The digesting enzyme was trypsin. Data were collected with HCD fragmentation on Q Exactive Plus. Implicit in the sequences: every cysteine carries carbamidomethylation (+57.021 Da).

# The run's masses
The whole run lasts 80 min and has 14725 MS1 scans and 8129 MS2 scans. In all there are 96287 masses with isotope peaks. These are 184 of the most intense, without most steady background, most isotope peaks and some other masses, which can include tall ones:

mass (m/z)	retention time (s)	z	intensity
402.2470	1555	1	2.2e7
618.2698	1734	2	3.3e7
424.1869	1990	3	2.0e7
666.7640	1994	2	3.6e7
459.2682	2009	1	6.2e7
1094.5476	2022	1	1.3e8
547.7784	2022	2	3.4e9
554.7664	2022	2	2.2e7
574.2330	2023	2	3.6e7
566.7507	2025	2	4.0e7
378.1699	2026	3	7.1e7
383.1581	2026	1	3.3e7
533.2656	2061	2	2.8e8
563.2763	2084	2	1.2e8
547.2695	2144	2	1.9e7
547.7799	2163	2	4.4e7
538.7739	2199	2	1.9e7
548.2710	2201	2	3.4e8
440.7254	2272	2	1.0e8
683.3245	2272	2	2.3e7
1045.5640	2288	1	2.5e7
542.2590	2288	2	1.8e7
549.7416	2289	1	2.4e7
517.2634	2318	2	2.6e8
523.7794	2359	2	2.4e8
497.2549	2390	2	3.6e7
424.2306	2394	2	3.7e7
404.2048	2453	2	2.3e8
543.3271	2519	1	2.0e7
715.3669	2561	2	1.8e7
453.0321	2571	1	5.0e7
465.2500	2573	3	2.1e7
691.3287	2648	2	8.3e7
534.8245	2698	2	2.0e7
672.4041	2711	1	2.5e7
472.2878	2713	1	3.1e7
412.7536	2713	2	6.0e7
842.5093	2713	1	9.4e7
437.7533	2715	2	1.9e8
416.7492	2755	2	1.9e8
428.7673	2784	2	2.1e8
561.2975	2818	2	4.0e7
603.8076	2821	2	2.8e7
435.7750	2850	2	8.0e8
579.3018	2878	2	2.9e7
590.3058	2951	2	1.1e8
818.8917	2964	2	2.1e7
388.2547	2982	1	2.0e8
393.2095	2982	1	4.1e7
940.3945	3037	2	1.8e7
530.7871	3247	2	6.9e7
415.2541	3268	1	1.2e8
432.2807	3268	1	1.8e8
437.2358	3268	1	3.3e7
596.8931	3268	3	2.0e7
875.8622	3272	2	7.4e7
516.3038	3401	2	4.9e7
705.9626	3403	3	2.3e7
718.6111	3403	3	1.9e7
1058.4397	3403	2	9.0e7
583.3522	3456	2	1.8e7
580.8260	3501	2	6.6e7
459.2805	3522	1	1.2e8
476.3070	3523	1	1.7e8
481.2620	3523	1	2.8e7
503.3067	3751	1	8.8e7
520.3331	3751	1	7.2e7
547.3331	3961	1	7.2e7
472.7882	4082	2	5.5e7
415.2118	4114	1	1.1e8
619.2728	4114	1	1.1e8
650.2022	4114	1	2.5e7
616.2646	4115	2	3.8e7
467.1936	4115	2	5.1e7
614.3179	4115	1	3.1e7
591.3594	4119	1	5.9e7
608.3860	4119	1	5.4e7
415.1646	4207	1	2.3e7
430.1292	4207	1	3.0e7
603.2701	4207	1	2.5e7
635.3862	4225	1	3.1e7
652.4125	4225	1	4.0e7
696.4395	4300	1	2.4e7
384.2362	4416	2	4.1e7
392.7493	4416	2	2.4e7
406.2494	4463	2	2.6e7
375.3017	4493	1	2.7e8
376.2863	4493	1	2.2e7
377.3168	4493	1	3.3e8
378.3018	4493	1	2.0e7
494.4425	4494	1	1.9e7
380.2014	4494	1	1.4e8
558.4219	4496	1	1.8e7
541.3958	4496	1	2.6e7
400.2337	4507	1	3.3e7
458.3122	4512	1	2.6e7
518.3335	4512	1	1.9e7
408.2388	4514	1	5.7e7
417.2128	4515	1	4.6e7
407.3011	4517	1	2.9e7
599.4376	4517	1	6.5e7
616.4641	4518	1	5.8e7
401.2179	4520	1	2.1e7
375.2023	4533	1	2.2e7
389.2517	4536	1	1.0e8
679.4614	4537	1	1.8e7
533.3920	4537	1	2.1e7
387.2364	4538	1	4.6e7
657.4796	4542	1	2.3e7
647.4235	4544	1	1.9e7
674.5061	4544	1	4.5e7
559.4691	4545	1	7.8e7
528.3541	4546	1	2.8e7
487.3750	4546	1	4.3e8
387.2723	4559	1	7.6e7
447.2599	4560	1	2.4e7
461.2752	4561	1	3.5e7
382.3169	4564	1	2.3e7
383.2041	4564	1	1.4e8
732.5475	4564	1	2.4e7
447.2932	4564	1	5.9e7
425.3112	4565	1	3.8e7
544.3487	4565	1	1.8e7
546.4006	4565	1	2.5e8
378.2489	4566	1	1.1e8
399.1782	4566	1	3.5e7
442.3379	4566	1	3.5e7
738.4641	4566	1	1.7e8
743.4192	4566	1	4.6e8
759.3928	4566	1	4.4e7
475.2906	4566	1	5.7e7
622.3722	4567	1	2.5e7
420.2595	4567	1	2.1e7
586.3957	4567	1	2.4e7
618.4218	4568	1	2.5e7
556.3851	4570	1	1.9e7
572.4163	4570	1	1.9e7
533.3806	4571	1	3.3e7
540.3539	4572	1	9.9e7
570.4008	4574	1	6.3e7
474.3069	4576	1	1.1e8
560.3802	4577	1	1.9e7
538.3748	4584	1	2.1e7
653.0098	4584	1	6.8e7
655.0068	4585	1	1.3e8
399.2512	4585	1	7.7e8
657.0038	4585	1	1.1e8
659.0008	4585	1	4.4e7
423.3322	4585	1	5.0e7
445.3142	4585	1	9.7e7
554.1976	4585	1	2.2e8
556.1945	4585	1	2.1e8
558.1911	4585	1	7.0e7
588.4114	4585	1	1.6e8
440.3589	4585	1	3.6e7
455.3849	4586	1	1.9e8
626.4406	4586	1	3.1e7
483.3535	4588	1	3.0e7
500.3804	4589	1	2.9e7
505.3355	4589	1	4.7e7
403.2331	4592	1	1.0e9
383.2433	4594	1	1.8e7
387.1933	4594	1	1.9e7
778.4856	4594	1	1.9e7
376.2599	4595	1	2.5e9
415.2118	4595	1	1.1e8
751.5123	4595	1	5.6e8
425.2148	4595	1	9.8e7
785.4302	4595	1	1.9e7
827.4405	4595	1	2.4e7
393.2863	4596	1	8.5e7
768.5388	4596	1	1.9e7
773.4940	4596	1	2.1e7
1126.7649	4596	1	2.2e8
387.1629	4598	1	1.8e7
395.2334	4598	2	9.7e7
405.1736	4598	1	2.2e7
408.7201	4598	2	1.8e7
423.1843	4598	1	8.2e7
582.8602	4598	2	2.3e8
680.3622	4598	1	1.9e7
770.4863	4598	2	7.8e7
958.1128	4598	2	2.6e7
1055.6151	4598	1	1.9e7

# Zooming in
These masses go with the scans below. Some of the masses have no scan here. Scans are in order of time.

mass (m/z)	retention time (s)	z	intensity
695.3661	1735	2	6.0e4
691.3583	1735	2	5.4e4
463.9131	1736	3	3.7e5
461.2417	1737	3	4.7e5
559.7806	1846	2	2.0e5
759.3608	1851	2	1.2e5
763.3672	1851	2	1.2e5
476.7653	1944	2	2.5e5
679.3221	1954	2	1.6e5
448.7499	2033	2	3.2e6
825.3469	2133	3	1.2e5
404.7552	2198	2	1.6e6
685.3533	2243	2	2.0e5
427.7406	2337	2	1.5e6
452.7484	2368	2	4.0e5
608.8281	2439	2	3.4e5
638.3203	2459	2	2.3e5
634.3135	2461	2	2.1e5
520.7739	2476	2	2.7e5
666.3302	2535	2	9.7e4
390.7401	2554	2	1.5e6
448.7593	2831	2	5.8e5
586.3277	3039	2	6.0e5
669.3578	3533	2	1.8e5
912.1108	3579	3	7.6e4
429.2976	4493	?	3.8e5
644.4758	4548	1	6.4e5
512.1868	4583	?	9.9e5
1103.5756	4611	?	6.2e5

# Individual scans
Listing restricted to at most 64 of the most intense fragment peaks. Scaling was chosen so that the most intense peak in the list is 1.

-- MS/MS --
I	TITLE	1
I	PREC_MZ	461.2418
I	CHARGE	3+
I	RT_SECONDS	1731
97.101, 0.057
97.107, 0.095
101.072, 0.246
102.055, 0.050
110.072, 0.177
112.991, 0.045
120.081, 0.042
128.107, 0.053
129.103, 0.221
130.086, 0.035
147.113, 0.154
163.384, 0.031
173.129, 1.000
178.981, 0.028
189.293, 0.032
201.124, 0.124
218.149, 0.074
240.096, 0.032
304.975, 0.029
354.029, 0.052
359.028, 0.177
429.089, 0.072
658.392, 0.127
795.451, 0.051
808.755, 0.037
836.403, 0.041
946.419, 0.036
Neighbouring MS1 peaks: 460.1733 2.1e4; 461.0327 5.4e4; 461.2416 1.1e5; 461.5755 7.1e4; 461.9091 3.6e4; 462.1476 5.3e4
Putative IDs:
1. TVEEQHAQLQAK, high, 90%
Labelled peaks:
101.072 Q immonium
102.055 E immonium
110.072 H immonium
129.103 y1-18
130.086 y1-17
147.113 y1
173.129 a2
201.124 b2
218.149 y2
658.392 y6
795.451 y7

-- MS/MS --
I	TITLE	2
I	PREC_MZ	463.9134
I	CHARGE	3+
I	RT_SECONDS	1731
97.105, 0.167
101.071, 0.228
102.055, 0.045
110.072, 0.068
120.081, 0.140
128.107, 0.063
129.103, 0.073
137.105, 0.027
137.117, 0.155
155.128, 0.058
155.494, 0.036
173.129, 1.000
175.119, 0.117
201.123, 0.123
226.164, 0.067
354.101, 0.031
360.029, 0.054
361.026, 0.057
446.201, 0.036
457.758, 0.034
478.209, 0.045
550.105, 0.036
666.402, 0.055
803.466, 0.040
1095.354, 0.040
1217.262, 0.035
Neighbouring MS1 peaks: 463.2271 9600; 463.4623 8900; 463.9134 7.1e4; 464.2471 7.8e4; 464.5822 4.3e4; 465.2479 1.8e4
Against scan 1, the neutral mass is about 8.01 Da heavier. The peaks in common include that scan's b2. Moved by the same mass: that scan's y1 to 155.128, y2 to 226.164, y6 to 666.402, y7 to 803.466.
Putative IDs:
1. TVEEQHAQLQAK[Label:13C(6)15N(2)], high, 90%
Labelled peaks:
101.071 Q immonium
102.055 E immonium
110.072 H immonium
137.117 y1-18
155.128 y1
173.129 a2
201.123 b2
226.164 y2
666.402 y6
803.466 y7

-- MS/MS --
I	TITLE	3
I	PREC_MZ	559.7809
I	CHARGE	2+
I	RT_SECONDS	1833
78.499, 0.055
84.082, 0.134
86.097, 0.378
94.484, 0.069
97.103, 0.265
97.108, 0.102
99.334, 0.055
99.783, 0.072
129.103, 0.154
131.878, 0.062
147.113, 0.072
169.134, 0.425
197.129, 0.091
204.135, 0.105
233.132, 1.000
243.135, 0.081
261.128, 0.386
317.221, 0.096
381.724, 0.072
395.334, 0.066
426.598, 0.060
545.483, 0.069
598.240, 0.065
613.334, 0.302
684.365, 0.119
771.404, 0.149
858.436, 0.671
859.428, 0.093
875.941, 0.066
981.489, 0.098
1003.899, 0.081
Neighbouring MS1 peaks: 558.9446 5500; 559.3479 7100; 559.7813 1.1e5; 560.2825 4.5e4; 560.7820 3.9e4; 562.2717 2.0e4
Putative IDs:
1. M[Oxidation]LSSAGVNSAR[Label:13C(6)15N(4)], moderate, 80%
Labelled peaks:
86.097 L/I immonium
197.129 b2-64
233.132 a2
261.128 b2
613.334 y6
684.365 y7
771.404 y8
858.436 y9

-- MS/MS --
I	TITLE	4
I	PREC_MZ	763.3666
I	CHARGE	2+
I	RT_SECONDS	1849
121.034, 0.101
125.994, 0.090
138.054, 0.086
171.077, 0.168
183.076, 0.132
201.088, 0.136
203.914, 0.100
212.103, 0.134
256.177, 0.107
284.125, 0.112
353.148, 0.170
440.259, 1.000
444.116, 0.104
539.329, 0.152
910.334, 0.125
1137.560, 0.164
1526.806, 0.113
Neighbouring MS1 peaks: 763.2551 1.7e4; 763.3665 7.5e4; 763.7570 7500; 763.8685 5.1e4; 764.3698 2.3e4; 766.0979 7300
Putative IDs:
1. EATSPNGTNDVPSTK[Label:13C(6)15N(2)], high, 90%
Labelled peaks:
183.076 b2-18
201.088 b2
212.103 int(PN)
256.177 y2
284.125 b3-18
440.259 y4
539.329 y5
1137.560 y11

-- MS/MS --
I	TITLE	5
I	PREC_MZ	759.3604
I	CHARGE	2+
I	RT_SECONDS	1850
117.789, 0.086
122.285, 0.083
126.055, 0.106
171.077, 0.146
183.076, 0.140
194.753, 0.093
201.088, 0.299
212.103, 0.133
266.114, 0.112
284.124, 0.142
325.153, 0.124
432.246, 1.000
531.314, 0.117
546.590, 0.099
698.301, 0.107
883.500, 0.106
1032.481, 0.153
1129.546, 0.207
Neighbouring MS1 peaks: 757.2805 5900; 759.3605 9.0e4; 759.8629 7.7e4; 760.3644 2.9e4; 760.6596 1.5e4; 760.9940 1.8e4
Relative to scan 4, this peptide measures about 8.01 Da lighter. Shared peaks include that scan's b2. Moved by the same mass: that scan's y4 to 432.246, y5 to 531.314, y11 to 1129.546.
Putative IDs:
1. EATSPNGTNDVPSTK, high, 90%
Labelled peaks:
183.076 b2-18
201.088 b2
212.103 int(PN)
284.124 b3-18
432.246 y4
531.314 y5
1129.546 y11

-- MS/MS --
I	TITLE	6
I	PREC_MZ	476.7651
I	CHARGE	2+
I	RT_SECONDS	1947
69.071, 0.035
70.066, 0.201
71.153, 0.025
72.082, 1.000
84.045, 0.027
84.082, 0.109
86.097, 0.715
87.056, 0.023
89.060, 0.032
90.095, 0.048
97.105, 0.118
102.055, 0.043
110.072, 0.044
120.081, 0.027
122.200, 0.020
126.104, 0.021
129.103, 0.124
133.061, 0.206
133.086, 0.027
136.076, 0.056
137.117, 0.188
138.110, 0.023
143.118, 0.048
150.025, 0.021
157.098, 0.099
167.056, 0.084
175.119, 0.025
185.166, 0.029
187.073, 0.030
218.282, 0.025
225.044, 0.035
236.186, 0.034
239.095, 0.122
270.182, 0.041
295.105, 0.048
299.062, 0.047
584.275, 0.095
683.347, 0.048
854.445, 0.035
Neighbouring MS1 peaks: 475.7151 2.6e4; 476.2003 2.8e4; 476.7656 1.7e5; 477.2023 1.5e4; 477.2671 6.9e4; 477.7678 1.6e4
Putative IDs:
1. VGIVK[Label:13C(6)15N(2)]GEEN, high, 95%
Labelled peaks:
72.082 V immonium
84.045 E-18 immonium
86.097 L/I immonium
87.056 N immonium
102.055 E immonium
129.103 a2
133.061 y1
157.098 b2
187.073 int(GE)
236.186 int(VK[Label:13C(6)15N(2)])
270.182 b3
584.275 y5
683.347 y6

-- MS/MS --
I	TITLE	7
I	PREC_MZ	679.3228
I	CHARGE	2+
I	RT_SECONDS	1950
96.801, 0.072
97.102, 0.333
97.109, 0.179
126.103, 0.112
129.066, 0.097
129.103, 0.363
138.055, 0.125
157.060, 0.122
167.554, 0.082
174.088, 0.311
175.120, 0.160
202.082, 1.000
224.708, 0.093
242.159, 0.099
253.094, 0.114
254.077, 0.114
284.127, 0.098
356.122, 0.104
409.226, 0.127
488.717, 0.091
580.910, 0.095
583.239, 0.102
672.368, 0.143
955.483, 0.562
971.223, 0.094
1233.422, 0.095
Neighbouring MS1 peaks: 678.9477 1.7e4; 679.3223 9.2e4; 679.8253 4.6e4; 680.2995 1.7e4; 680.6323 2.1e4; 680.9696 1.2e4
Putative IDs:
1. NSSNPADTTDLSK[Label:13C(6)15N(2)], moderate, 80%
Labelled peaks:
174.088 a2
202.082 b2
242.159 y2
672.368 y6
955.483 y9

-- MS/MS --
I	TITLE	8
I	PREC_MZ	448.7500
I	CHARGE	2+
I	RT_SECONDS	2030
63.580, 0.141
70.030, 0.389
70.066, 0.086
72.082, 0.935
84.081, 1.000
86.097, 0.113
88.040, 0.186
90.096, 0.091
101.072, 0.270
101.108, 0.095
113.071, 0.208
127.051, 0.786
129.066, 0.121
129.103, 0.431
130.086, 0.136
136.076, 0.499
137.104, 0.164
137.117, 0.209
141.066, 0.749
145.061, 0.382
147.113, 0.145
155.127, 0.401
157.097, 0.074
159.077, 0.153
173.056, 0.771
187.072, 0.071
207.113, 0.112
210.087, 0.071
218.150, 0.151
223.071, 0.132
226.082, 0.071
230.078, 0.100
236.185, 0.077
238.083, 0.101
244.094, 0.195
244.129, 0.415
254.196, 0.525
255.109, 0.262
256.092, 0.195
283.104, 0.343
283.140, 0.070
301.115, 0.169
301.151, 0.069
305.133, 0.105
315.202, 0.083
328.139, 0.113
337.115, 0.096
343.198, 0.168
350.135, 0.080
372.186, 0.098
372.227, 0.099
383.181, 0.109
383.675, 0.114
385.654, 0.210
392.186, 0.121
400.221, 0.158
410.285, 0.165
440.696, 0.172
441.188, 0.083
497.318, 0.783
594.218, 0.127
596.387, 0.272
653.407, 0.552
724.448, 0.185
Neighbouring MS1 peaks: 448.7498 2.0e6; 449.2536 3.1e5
Putative IDs:
1. GDAGVSGVVK[Label:13C(6)15N(2)], very high, 99%
Labelled peaks:
72.082 V immonium
88.040 D immonium
137.117 y1-18
145.061 a2
155.127 y1
173.056 b2
226.082 b3-18
236.185 y2-18
244.094 b3
244.129 int(GVS)
254.196 y2
283.104 b4-18
301.115 b4
301.151 int(GVSG)
343.198 int(VSGV)
410.285 y4
497.318 y5
596.387 y6
653.407 y7
724.448 y8

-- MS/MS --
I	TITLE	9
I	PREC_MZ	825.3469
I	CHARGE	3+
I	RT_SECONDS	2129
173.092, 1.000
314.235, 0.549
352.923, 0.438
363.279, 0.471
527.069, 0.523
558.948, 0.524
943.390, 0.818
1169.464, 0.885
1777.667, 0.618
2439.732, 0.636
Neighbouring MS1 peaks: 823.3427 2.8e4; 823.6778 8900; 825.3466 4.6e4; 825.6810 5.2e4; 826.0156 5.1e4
Putative IDs:
1. TAEEELSSGGEQSPENEDDNNSK[Label:13C(6)15N(2)], low, 60%
Labelled peaks:
173.092 b2
943.390 y8
1169.464 y10

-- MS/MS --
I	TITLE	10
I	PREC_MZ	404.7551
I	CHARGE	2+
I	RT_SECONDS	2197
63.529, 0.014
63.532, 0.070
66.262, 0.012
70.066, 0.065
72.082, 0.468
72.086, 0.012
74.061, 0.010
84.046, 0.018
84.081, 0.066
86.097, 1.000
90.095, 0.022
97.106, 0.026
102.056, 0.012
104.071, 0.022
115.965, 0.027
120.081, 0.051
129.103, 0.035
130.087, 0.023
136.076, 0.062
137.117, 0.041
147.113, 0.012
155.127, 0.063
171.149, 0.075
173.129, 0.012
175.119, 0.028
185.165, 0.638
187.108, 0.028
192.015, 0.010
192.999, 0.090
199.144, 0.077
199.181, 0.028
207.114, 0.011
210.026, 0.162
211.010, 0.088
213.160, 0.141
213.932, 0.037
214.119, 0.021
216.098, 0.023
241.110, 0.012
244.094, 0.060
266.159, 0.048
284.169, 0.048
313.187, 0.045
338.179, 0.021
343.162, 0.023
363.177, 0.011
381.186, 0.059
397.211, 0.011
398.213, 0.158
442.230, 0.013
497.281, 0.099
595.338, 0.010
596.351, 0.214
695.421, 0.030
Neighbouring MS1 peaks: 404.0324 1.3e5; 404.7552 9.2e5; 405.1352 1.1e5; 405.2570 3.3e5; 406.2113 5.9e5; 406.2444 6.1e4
Putative IDs:
1. LVVVNEK[Label:13C(6)15N(2)], very high, 99%
Labelled peaks:
72.082 V immonium
84.046 E-18 immonium
86.097 L/I immonium
102.056 E immonium
137.117 y1-18
155.127 y1
171.149 int(VV-28)
185.165 a2
199.144 int(VV)
213.160 b2
214.119 int(VN)
216.098 int(NE-28)
244.094 int(NE)
266.159 y2-18
284.169 y2
313.187 int(VVN)
343.162 int(VNE)
381.186 y3-17
398.213 y3
442.230 int(VVNE)
497.281 y4
596.351 y5
695.421 y6

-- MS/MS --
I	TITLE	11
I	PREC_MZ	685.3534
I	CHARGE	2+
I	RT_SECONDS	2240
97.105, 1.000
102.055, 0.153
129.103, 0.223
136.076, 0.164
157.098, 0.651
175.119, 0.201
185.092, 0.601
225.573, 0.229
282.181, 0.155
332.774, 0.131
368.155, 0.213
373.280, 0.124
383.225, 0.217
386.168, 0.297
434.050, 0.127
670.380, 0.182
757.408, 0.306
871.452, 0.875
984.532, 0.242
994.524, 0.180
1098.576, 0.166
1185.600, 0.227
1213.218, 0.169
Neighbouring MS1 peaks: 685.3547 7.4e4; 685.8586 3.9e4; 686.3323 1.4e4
Putative IDs:
1. SPSNLNSTSVTPR[Label:13C(6)15N(4)], very high, 99%
Labelled peaks:
157.098 a2
185.092 b2
282.181 y2
368.155 b4-18
383.225 y3
386.168 b4
670.380 y6
757.408 y7
871.452 y8
984.532 y9
1098.576 y10
1185.600 y11

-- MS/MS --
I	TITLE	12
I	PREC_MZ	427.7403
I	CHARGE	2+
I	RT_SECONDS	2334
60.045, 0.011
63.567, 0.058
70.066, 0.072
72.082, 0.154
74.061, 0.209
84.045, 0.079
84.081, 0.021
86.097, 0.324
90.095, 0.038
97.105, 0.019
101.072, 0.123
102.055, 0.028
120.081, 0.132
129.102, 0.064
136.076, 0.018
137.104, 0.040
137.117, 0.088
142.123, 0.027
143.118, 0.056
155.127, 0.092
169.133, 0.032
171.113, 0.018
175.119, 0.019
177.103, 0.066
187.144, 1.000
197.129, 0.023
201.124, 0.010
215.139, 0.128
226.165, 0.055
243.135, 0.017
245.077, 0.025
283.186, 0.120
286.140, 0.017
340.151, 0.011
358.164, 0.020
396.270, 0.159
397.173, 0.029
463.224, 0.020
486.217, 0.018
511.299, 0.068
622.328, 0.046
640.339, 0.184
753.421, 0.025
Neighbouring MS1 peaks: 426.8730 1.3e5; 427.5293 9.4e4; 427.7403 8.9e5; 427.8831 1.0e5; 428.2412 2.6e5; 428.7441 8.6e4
Putative IDs:
1. TLEDLGAK[Label:13C(6)15N(2)], very high, 99%
Labelled peaks:
74.061 a1
84.045 E-18 immonium
86.097 L/I immonium
102.055 E immonium
137.117 y1-18
143.118 int(LG-28)
155.127 y1
171.113 int(LG)
187.144 a2
197.129 b2-18
215.139 b2
226.165 y2
243.135 int(LE)
245.077 int(ED)
283.186 y3
286.140 int(DLG)
340.151 int(LED-18)
358.164 int(LED)
396.270 y4
511.299 y5
622.328 y6-18
640.339 y6
753.421 y7

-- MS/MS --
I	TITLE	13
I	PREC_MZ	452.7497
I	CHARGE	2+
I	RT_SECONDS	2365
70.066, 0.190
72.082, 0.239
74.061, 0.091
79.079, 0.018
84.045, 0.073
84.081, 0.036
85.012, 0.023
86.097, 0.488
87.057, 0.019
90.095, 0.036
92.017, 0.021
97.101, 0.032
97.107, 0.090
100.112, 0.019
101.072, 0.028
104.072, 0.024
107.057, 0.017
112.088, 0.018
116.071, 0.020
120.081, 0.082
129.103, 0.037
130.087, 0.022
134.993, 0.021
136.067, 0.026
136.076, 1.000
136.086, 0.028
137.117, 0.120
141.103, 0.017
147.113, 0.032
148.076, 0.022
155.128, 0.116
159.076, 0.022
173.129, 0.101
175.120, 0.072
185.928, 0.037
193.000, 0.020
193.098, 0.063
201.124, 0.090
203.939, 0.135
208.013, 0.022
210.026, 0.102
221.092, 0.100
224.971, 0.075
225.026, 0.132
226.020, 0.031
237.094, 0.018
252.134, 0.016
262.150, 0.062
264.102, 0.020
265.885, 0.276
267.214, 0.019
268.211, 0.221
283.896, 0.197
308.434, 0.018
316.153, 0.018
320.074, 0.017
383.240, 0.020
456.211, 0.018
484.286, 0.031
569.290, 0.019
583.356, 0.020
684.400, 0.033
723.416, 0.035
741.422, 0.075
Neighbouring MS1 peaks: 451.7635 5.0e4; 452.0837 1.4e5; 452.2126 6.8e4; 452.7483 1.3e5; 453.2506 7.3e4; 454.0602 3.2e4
Putative IDs:
1. YGTVTDLK[Label:13C(6)15N(2)], very high, 99%
Labelled peaks:
72.082 V immonium
74.061 T immonium
86.097 L/I immonium
136.076 Y immonium
137.117 y1-18
155.128 y1
159.076 int(GT)
173.129 int(TV-28)
193.098 a2
201.124 int(TV)
221.092 b2
268.211 y2
316.153 int(VTD)
383.240 y3
484.286 y4
583.356 y5
684.400 y6
723.416 y7-18
741.422 y7

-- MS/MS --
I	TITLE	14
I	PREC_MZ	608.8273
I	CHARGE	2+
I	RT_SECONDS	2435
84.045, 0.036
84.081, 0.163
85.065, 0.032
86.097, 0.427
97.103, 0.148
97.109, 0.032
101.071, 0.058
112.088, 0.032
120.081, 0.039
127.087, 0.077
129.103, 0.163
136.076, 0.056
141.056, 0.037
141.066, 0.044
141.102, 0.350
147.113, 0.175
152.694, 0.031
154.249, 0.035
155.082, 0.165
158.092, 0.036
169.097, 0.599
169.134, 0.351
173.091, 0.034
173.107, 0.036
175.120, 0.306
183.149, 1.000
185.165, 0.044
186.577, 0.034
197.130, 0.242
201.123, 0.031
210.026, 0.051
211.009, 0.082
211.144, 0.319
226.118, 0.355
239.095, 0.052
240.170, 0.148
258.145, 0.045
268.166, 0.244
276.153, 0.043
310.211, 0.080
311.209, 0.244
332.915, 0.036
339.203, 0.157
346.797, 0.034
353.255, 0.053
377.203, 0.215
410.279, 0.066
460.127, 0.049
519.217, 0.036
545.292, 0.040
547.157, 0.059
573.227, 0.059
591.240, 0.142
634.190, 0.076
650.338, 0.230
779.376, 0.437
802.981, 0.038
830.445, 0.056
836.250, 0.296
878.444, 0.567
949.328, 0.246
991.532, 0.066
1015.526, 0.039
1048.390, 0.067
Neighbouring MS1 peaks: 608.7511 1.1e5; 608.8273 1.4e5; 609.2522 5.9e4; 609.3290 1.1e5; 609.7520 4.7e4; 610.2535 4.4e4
Putative IDs:
1. AGPIVESSVTEK, very high, 99%
Labelled peaks:
84.045 E-18 immonium
84.081 K-17 immonium
86.097 L/I immonium
101.071 a2
129.103 y1-18
147.113 y1
226.118 b3
258.145 y2-18
268.166 int(GPI)
276.153 y2
310.211 int(PIV)
311.209 a4
339.203 b4
377.203 y3
545.292 y5-18
650.338 y6
779.376 y7
878.444 y8
991.532 y9

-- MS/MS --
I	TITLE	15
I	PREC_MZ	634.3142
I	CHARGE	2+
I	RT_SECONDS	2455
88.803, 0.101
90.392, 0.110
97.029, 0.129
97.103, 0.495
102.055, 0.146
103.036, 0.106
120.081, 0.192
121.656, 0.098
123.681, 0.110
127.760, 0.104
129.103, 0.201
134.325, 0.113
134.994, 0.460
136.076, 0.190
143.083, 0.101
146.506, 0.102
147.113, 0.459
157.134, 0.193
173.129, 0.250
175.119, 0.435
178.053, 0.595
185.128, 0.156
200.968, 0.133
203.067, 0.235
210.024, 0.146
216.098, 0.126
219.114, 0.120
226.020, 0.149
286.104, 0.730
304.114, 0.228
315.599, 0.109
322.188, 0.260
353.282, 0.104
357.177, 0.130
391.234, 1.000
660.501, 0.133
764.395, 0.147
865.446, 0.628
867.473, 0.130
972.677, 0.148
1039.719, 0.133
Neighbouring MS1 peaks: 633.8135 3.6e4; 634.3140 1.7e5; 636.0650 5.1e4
Putative IDs:
1. SDTVTSASQPFK, very high, 99%
Labelled peaks:
120.081 F immonium
129.103 y1-18
147.113 y1
203.067 b2
286.104 b3-18
304.114 b3
391.234 y3
764.395 y7
865.446 y8

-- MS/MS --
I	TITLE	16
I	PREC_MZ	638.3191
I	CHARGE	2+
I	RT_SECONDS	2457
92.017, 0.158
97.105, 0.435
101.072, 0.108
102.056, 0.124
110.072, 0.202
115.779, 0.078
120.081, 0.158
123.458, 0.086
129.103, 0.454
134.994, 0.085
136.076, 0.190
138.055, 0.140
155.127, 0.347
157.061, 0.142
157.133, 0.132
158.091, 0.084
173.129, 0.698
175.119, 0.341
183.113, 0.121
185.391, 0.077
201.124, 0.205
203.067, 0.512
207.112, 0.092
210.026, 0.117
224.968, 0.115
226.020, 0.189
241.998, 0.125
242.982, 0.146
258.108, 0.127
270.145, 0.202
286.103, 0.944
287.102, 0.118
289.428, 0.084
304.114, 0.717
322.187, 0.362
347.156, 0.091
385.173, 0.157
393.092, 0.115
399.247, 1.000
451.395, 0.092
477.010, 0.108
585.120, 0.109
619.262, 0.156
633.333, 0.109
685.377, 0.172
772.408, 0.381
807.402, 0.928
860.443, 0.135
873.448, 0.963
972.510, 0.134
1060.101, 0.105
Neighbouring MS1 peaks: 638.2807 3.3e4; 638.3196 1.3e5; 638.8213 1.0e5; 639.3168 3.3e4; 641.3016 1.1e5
Compared with scan 15, this peptide measures about 8.01 Da heavier. The peaks in common include that scan's b2 and b3. Moved by the same mass: scan 15's y1 to 155.127, y3 to 399.247, y7 to 772.408, y8 to 873.448.
Putative IDs:
1. SDTVTSASQPFK[Label:13C(6)15N(2)], very high, 99%
Labelled peaks:
101.072 Q immonium
120.081 F immonium
155.127 y1
173.129 int(TV-28)
183.113 int(TV-18)
201.124 int(TV)
203.067 b2
286.103 b3-18
304.114 b3
347.156 int(TSAS)
385.173 b4-18
399.247 y3
685.377 y6
772.408 y7
873.448 y8

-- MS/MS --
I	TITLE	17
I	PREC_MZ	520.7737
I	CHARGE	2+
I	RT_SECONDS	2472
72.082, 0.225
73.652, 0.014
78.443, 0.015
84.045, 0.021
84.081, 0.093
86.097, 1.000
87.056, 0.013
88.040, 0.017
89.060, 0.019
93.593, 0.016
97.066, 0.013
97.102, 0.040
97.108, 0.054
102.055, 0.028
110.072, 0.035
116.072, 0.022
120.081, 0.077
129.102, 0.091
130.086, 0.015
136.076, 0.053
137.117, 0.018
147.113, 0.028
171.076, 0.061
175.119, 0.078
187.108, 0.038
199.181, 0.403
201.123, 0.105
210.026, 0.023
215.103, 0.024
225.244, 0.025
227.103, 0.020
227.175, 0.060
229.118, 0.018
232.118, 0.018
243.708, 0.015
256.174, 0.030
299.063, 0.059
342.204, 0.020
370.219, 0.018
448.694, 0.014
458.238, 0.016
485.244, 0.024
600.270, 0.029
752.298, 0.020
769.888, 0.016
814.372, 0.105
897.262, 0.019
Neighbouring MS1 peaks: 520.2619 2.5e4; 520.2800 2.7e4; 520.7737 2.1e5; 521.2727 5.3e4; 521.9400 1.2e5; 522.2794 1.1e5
Putative IDs:
1. LLDVDDNTK[Label:13C(6)15N(2)], moderate, 75%
Labelled peaks:
72.082 V immonium
86.097 L/I immonium
87.056 N immonium
88.040 D immonium
137.117 y1-18
187.108 int(DV-28)
199.181 a2
201.123 int(LD-28)
215.103 int(DV)
227.175 b2
229.118 int(LD)
256.174 y2
342.204 b3
370.219 y3
485.244 y4
600.270 y5
814.372 y7

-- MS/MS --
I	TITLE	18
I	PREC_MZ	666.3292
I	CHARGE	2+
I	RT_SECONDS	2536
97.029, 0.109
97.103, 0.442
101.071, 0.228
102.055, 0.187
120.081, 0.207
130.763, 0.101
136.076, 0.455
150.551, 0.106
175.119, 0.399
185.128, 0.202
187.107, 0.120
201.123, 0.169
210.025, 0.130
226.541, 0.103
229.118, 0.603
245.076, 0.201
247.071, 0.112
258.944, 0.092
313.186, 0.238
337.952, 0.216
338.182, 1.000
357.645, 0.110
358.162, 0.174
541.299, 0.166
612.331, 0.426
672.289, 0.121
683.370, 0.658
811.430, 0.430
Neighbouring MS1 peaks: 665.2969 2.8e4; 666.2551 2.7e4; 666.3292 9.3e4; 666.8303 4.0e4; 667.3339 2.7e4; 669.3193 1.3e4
Putative IDs:
1. LDEYQAAVEQR[Label:13C(6)15N(4)], very high, 99%
Labelled peaks:
101.071 Q immonium
102.055 E immonium
136.076 Y immonium
185.128 y1
201.123 a2
229.118 b2
245.076 int(DE)
313.186 y2
358.162 b3
541.299 y4
612.331 y5
683.370 y6
811.430 y7

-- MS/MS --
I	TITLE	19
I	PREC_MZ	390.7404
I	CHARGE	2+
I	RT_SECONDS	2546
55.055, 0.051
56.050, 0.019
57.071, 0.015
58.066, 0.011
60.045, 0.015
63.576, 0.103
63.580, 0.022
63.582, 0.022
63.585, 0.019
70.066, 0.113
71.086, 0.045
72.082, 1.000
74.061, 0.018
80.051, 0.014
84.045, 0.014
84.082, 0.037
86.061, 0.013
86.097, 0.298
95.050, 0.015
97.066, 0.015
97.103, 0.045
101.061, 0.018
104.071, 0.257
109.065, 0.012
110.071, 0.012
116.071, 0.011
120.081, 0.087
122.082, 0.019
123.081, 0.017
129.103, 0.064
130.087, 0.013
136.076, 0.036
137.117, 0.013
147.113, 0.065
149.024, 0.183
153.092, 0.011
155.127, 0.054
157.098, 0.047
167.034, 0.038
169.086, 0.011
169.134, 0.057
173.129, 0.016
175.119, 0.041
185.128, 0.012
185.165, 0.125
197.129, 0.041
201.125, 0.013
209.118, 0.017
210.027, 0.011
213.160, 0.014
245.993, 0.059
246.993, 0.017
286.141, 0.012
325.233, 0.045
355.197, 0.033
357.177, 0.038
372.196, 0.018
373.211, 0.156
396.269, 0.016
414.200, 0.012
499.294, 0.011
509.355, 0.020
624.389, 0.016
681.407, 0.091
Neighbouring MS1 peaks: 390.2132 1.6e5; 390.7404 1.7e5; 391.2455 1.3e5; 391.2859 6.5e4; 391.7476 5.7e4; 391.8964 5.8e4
Putative IDs:
1. VGDLAGIK[Label:13C(6)15N(2)], high, 90%
Labelled peaks:
72.082 V immonium
86.097 L/I immonium
129.103 a2
137.117 y1-18
155.127 y1
157.098 b2
185.128 int(LA)
286.141 int(GDL)
325.233 y3
357.177 int(GDLA)
396.269 y4
509.355 y5
624.389 y6
681.407 y7

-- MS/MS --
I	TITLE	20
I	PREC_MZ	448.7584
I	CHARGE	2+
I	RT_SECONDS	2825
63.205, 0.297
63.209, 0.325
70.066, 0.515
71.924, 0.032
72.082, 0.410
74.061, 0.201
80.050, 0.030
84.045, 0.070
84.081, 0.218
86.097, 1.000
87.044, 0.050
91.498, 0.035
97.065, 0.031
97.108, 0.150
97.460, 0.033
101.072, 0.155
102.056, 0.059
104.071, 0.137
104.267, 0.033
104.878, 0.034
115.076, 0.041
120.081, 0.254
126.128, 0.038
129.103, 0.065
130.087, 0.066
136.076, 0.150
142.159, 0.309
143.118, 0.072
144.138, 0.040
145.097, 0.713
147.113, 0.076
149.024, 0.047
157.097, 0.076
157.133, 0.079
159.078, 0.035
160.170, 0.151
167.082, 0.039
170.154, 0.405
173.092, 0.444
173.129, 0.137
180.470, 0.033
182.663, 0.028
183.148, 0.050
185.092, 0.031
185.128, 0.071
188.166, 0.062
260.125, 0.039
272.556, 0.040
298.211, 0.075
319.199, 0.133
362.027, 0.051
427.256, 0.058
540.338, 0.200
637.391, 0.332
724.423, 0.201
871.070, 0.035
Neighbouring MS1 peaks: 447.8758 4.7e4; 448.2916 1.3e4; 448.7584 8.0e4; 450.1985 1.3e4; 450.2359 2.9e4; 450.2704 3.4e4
Putative IDs:
1. TASPLELR[Label:13C(6)15N(4)], very high, 99%
Labelled peaks:
70.066 P immonium
74.061 a1
84.045 E-18 immonium
86.097 L/I immonium
102.056 E immonium
145.097 a2
157.097 int(SP-28)
159.078 int(AS)
167.082 int(SP-18)
173.092 b2
185.092 int(SP)
185.128 y1
260.125 b3
298.211 y2
319.199 y5^2+
427.256 y3
540.338 y4
637.391 y5
724.423 y6

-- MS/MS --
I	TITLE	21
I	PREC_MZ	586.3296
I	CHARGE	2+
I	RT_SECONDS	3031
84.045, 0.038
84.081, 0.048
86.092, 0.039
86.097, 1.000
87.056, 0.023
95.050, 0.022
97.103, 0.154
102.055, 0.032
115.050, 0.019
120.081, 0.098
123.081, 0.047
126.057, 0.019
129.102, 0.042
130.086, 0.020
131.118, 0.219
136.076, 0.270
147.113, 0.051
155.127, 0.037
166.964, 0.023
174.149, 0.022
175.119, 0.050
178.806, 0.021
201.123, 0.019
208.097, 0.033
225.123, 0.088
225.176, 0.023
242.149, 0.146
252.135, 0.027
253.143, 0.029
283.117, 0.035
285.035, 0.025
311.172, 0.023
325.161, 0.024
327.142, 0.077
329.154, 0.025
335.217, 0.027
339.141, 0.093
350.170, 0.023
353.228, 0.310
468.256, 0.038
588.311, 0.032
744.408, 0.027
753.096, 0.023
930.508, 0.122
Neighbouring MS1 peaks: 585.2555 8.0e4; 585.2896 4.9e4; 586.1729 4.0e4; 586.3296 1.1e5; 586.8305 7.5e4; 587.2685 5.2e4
Putative IDs:
1. LQSVYIDPTK[Label:13C(6)15N(2)], very high, 99%
Labelled peaks:
84.045 Q-17 immonium
86.097 L/I immonium
136.076 Y immonium
155.127 y1
225.123 b2-17
242.149 b2
311.172 b3-18
335.217 y3-18
350.170 int(SVY)
353.228 y3
468.256 y4
744.408 y6
930.508 y8

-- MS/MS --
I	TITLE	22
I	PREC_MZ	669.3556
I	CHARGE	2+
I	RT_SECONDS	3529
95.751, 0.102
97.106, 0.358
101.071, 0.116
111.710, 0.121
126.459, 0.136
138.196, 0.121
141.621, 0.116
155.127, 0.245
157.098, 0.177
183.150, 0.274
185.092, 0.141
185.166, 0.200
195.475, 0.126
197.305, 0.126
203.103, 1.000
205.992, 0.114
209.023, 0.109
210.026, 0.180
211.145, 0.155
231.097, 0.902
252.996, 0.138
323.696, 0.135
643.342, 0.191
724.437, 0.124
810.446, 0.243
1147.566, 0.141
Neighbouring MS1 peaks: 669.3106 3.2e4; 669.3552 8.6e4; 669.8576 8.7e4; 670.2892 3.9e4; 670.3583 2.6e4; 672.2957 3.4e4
Putative IDs:
1. TESPLENVAELK[Label:13C(6)15N(2)], low, 45%
Labelled peaks:
155.127 y1
157.098 int(SP-28)
183.150 int(PL-28)
185.092 int(SP)
203.103 a2
211.145 int(PL)
231.097 b2
810.446 y7

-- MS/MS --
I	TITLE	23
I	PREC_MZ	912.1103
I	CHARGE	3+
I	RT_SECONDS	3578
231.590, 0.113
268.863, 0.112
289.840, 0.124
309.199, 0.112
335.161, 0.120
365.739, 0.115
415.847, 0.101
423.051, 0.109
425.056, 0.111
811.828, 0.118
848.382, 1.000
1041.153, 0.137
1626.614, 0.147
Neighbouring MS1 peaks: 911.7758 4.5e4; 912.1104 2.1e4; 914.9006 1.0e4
Putative IDs: none found

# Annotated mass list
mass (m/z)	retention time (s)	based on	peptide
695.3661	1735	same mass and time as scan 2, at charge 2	TVEEQHAQLQAK[Label:13C(6)15N(2)]
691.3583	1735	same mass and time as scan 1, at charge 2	TVEEQHAQLQAK
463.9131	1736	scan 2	TVEEQHAQLQAK[Label:13C(6)15N(2)]
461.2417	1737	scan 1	TVEEQHAQLQAK
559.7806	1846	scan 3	M[Oxidation]LSSAGVNSAR[Label:13C(6)15N(4)] (uncertain)
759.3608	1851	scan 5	EATSPNGTNDVPSTK
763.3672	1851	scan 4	EATSPNGTNDVPSTK[Label:13C(6)15N(2)]
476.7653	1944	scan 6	VGIVK[Label:13C(6)15N(2)]GEEN
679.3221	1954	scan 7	NSSNPADTTDLSK[Label:13C(6)15N(2)] (uncertain)
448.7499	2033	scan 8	GDAGVSGVVK[Label:13C(6)15N(2)]
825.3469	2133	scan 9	TAEEELSSGGEQSPENEDDNNSK[Label:13C(6)15N(2)] (uncertain)
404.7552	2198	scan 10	LVVVNEK[Label:13C(6)15N(2)]
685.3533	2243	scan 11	SPSNLNSTSVTPR[Label:13C(6)15N(4)]
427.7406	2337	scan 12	TLEDLGAK[Label:13C(6)15N(2)]
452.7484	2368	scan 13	YGTVTDLK[Label:13C(6)15N(2)]
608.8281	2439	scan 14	AGPIVESSVTEK
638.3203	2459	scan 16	SDTVTSASQPFK[Label:13C(6)15N(2)]
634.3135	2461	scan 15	SDTVTSASQPFK
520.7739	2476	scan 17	LLDVDDNTK[Label:13C(6)15N(2)] (uncertain)
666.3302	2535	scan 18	LDEYQAAVEQR[Label:13C(6)15N(4)]
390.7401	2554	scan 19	VGDLAGIK[Label:13C(6)15N(2)]
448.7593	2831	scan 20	TASPLELR[Label:13C(6)15N(4)]
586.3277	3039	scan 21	LQSVYIDPTK[Label:13C(6)15N(2)]
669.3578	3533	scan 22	TESPLENVAELK[Label:13C(6)15N(2)] (only a guess)
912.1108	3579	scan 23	no label
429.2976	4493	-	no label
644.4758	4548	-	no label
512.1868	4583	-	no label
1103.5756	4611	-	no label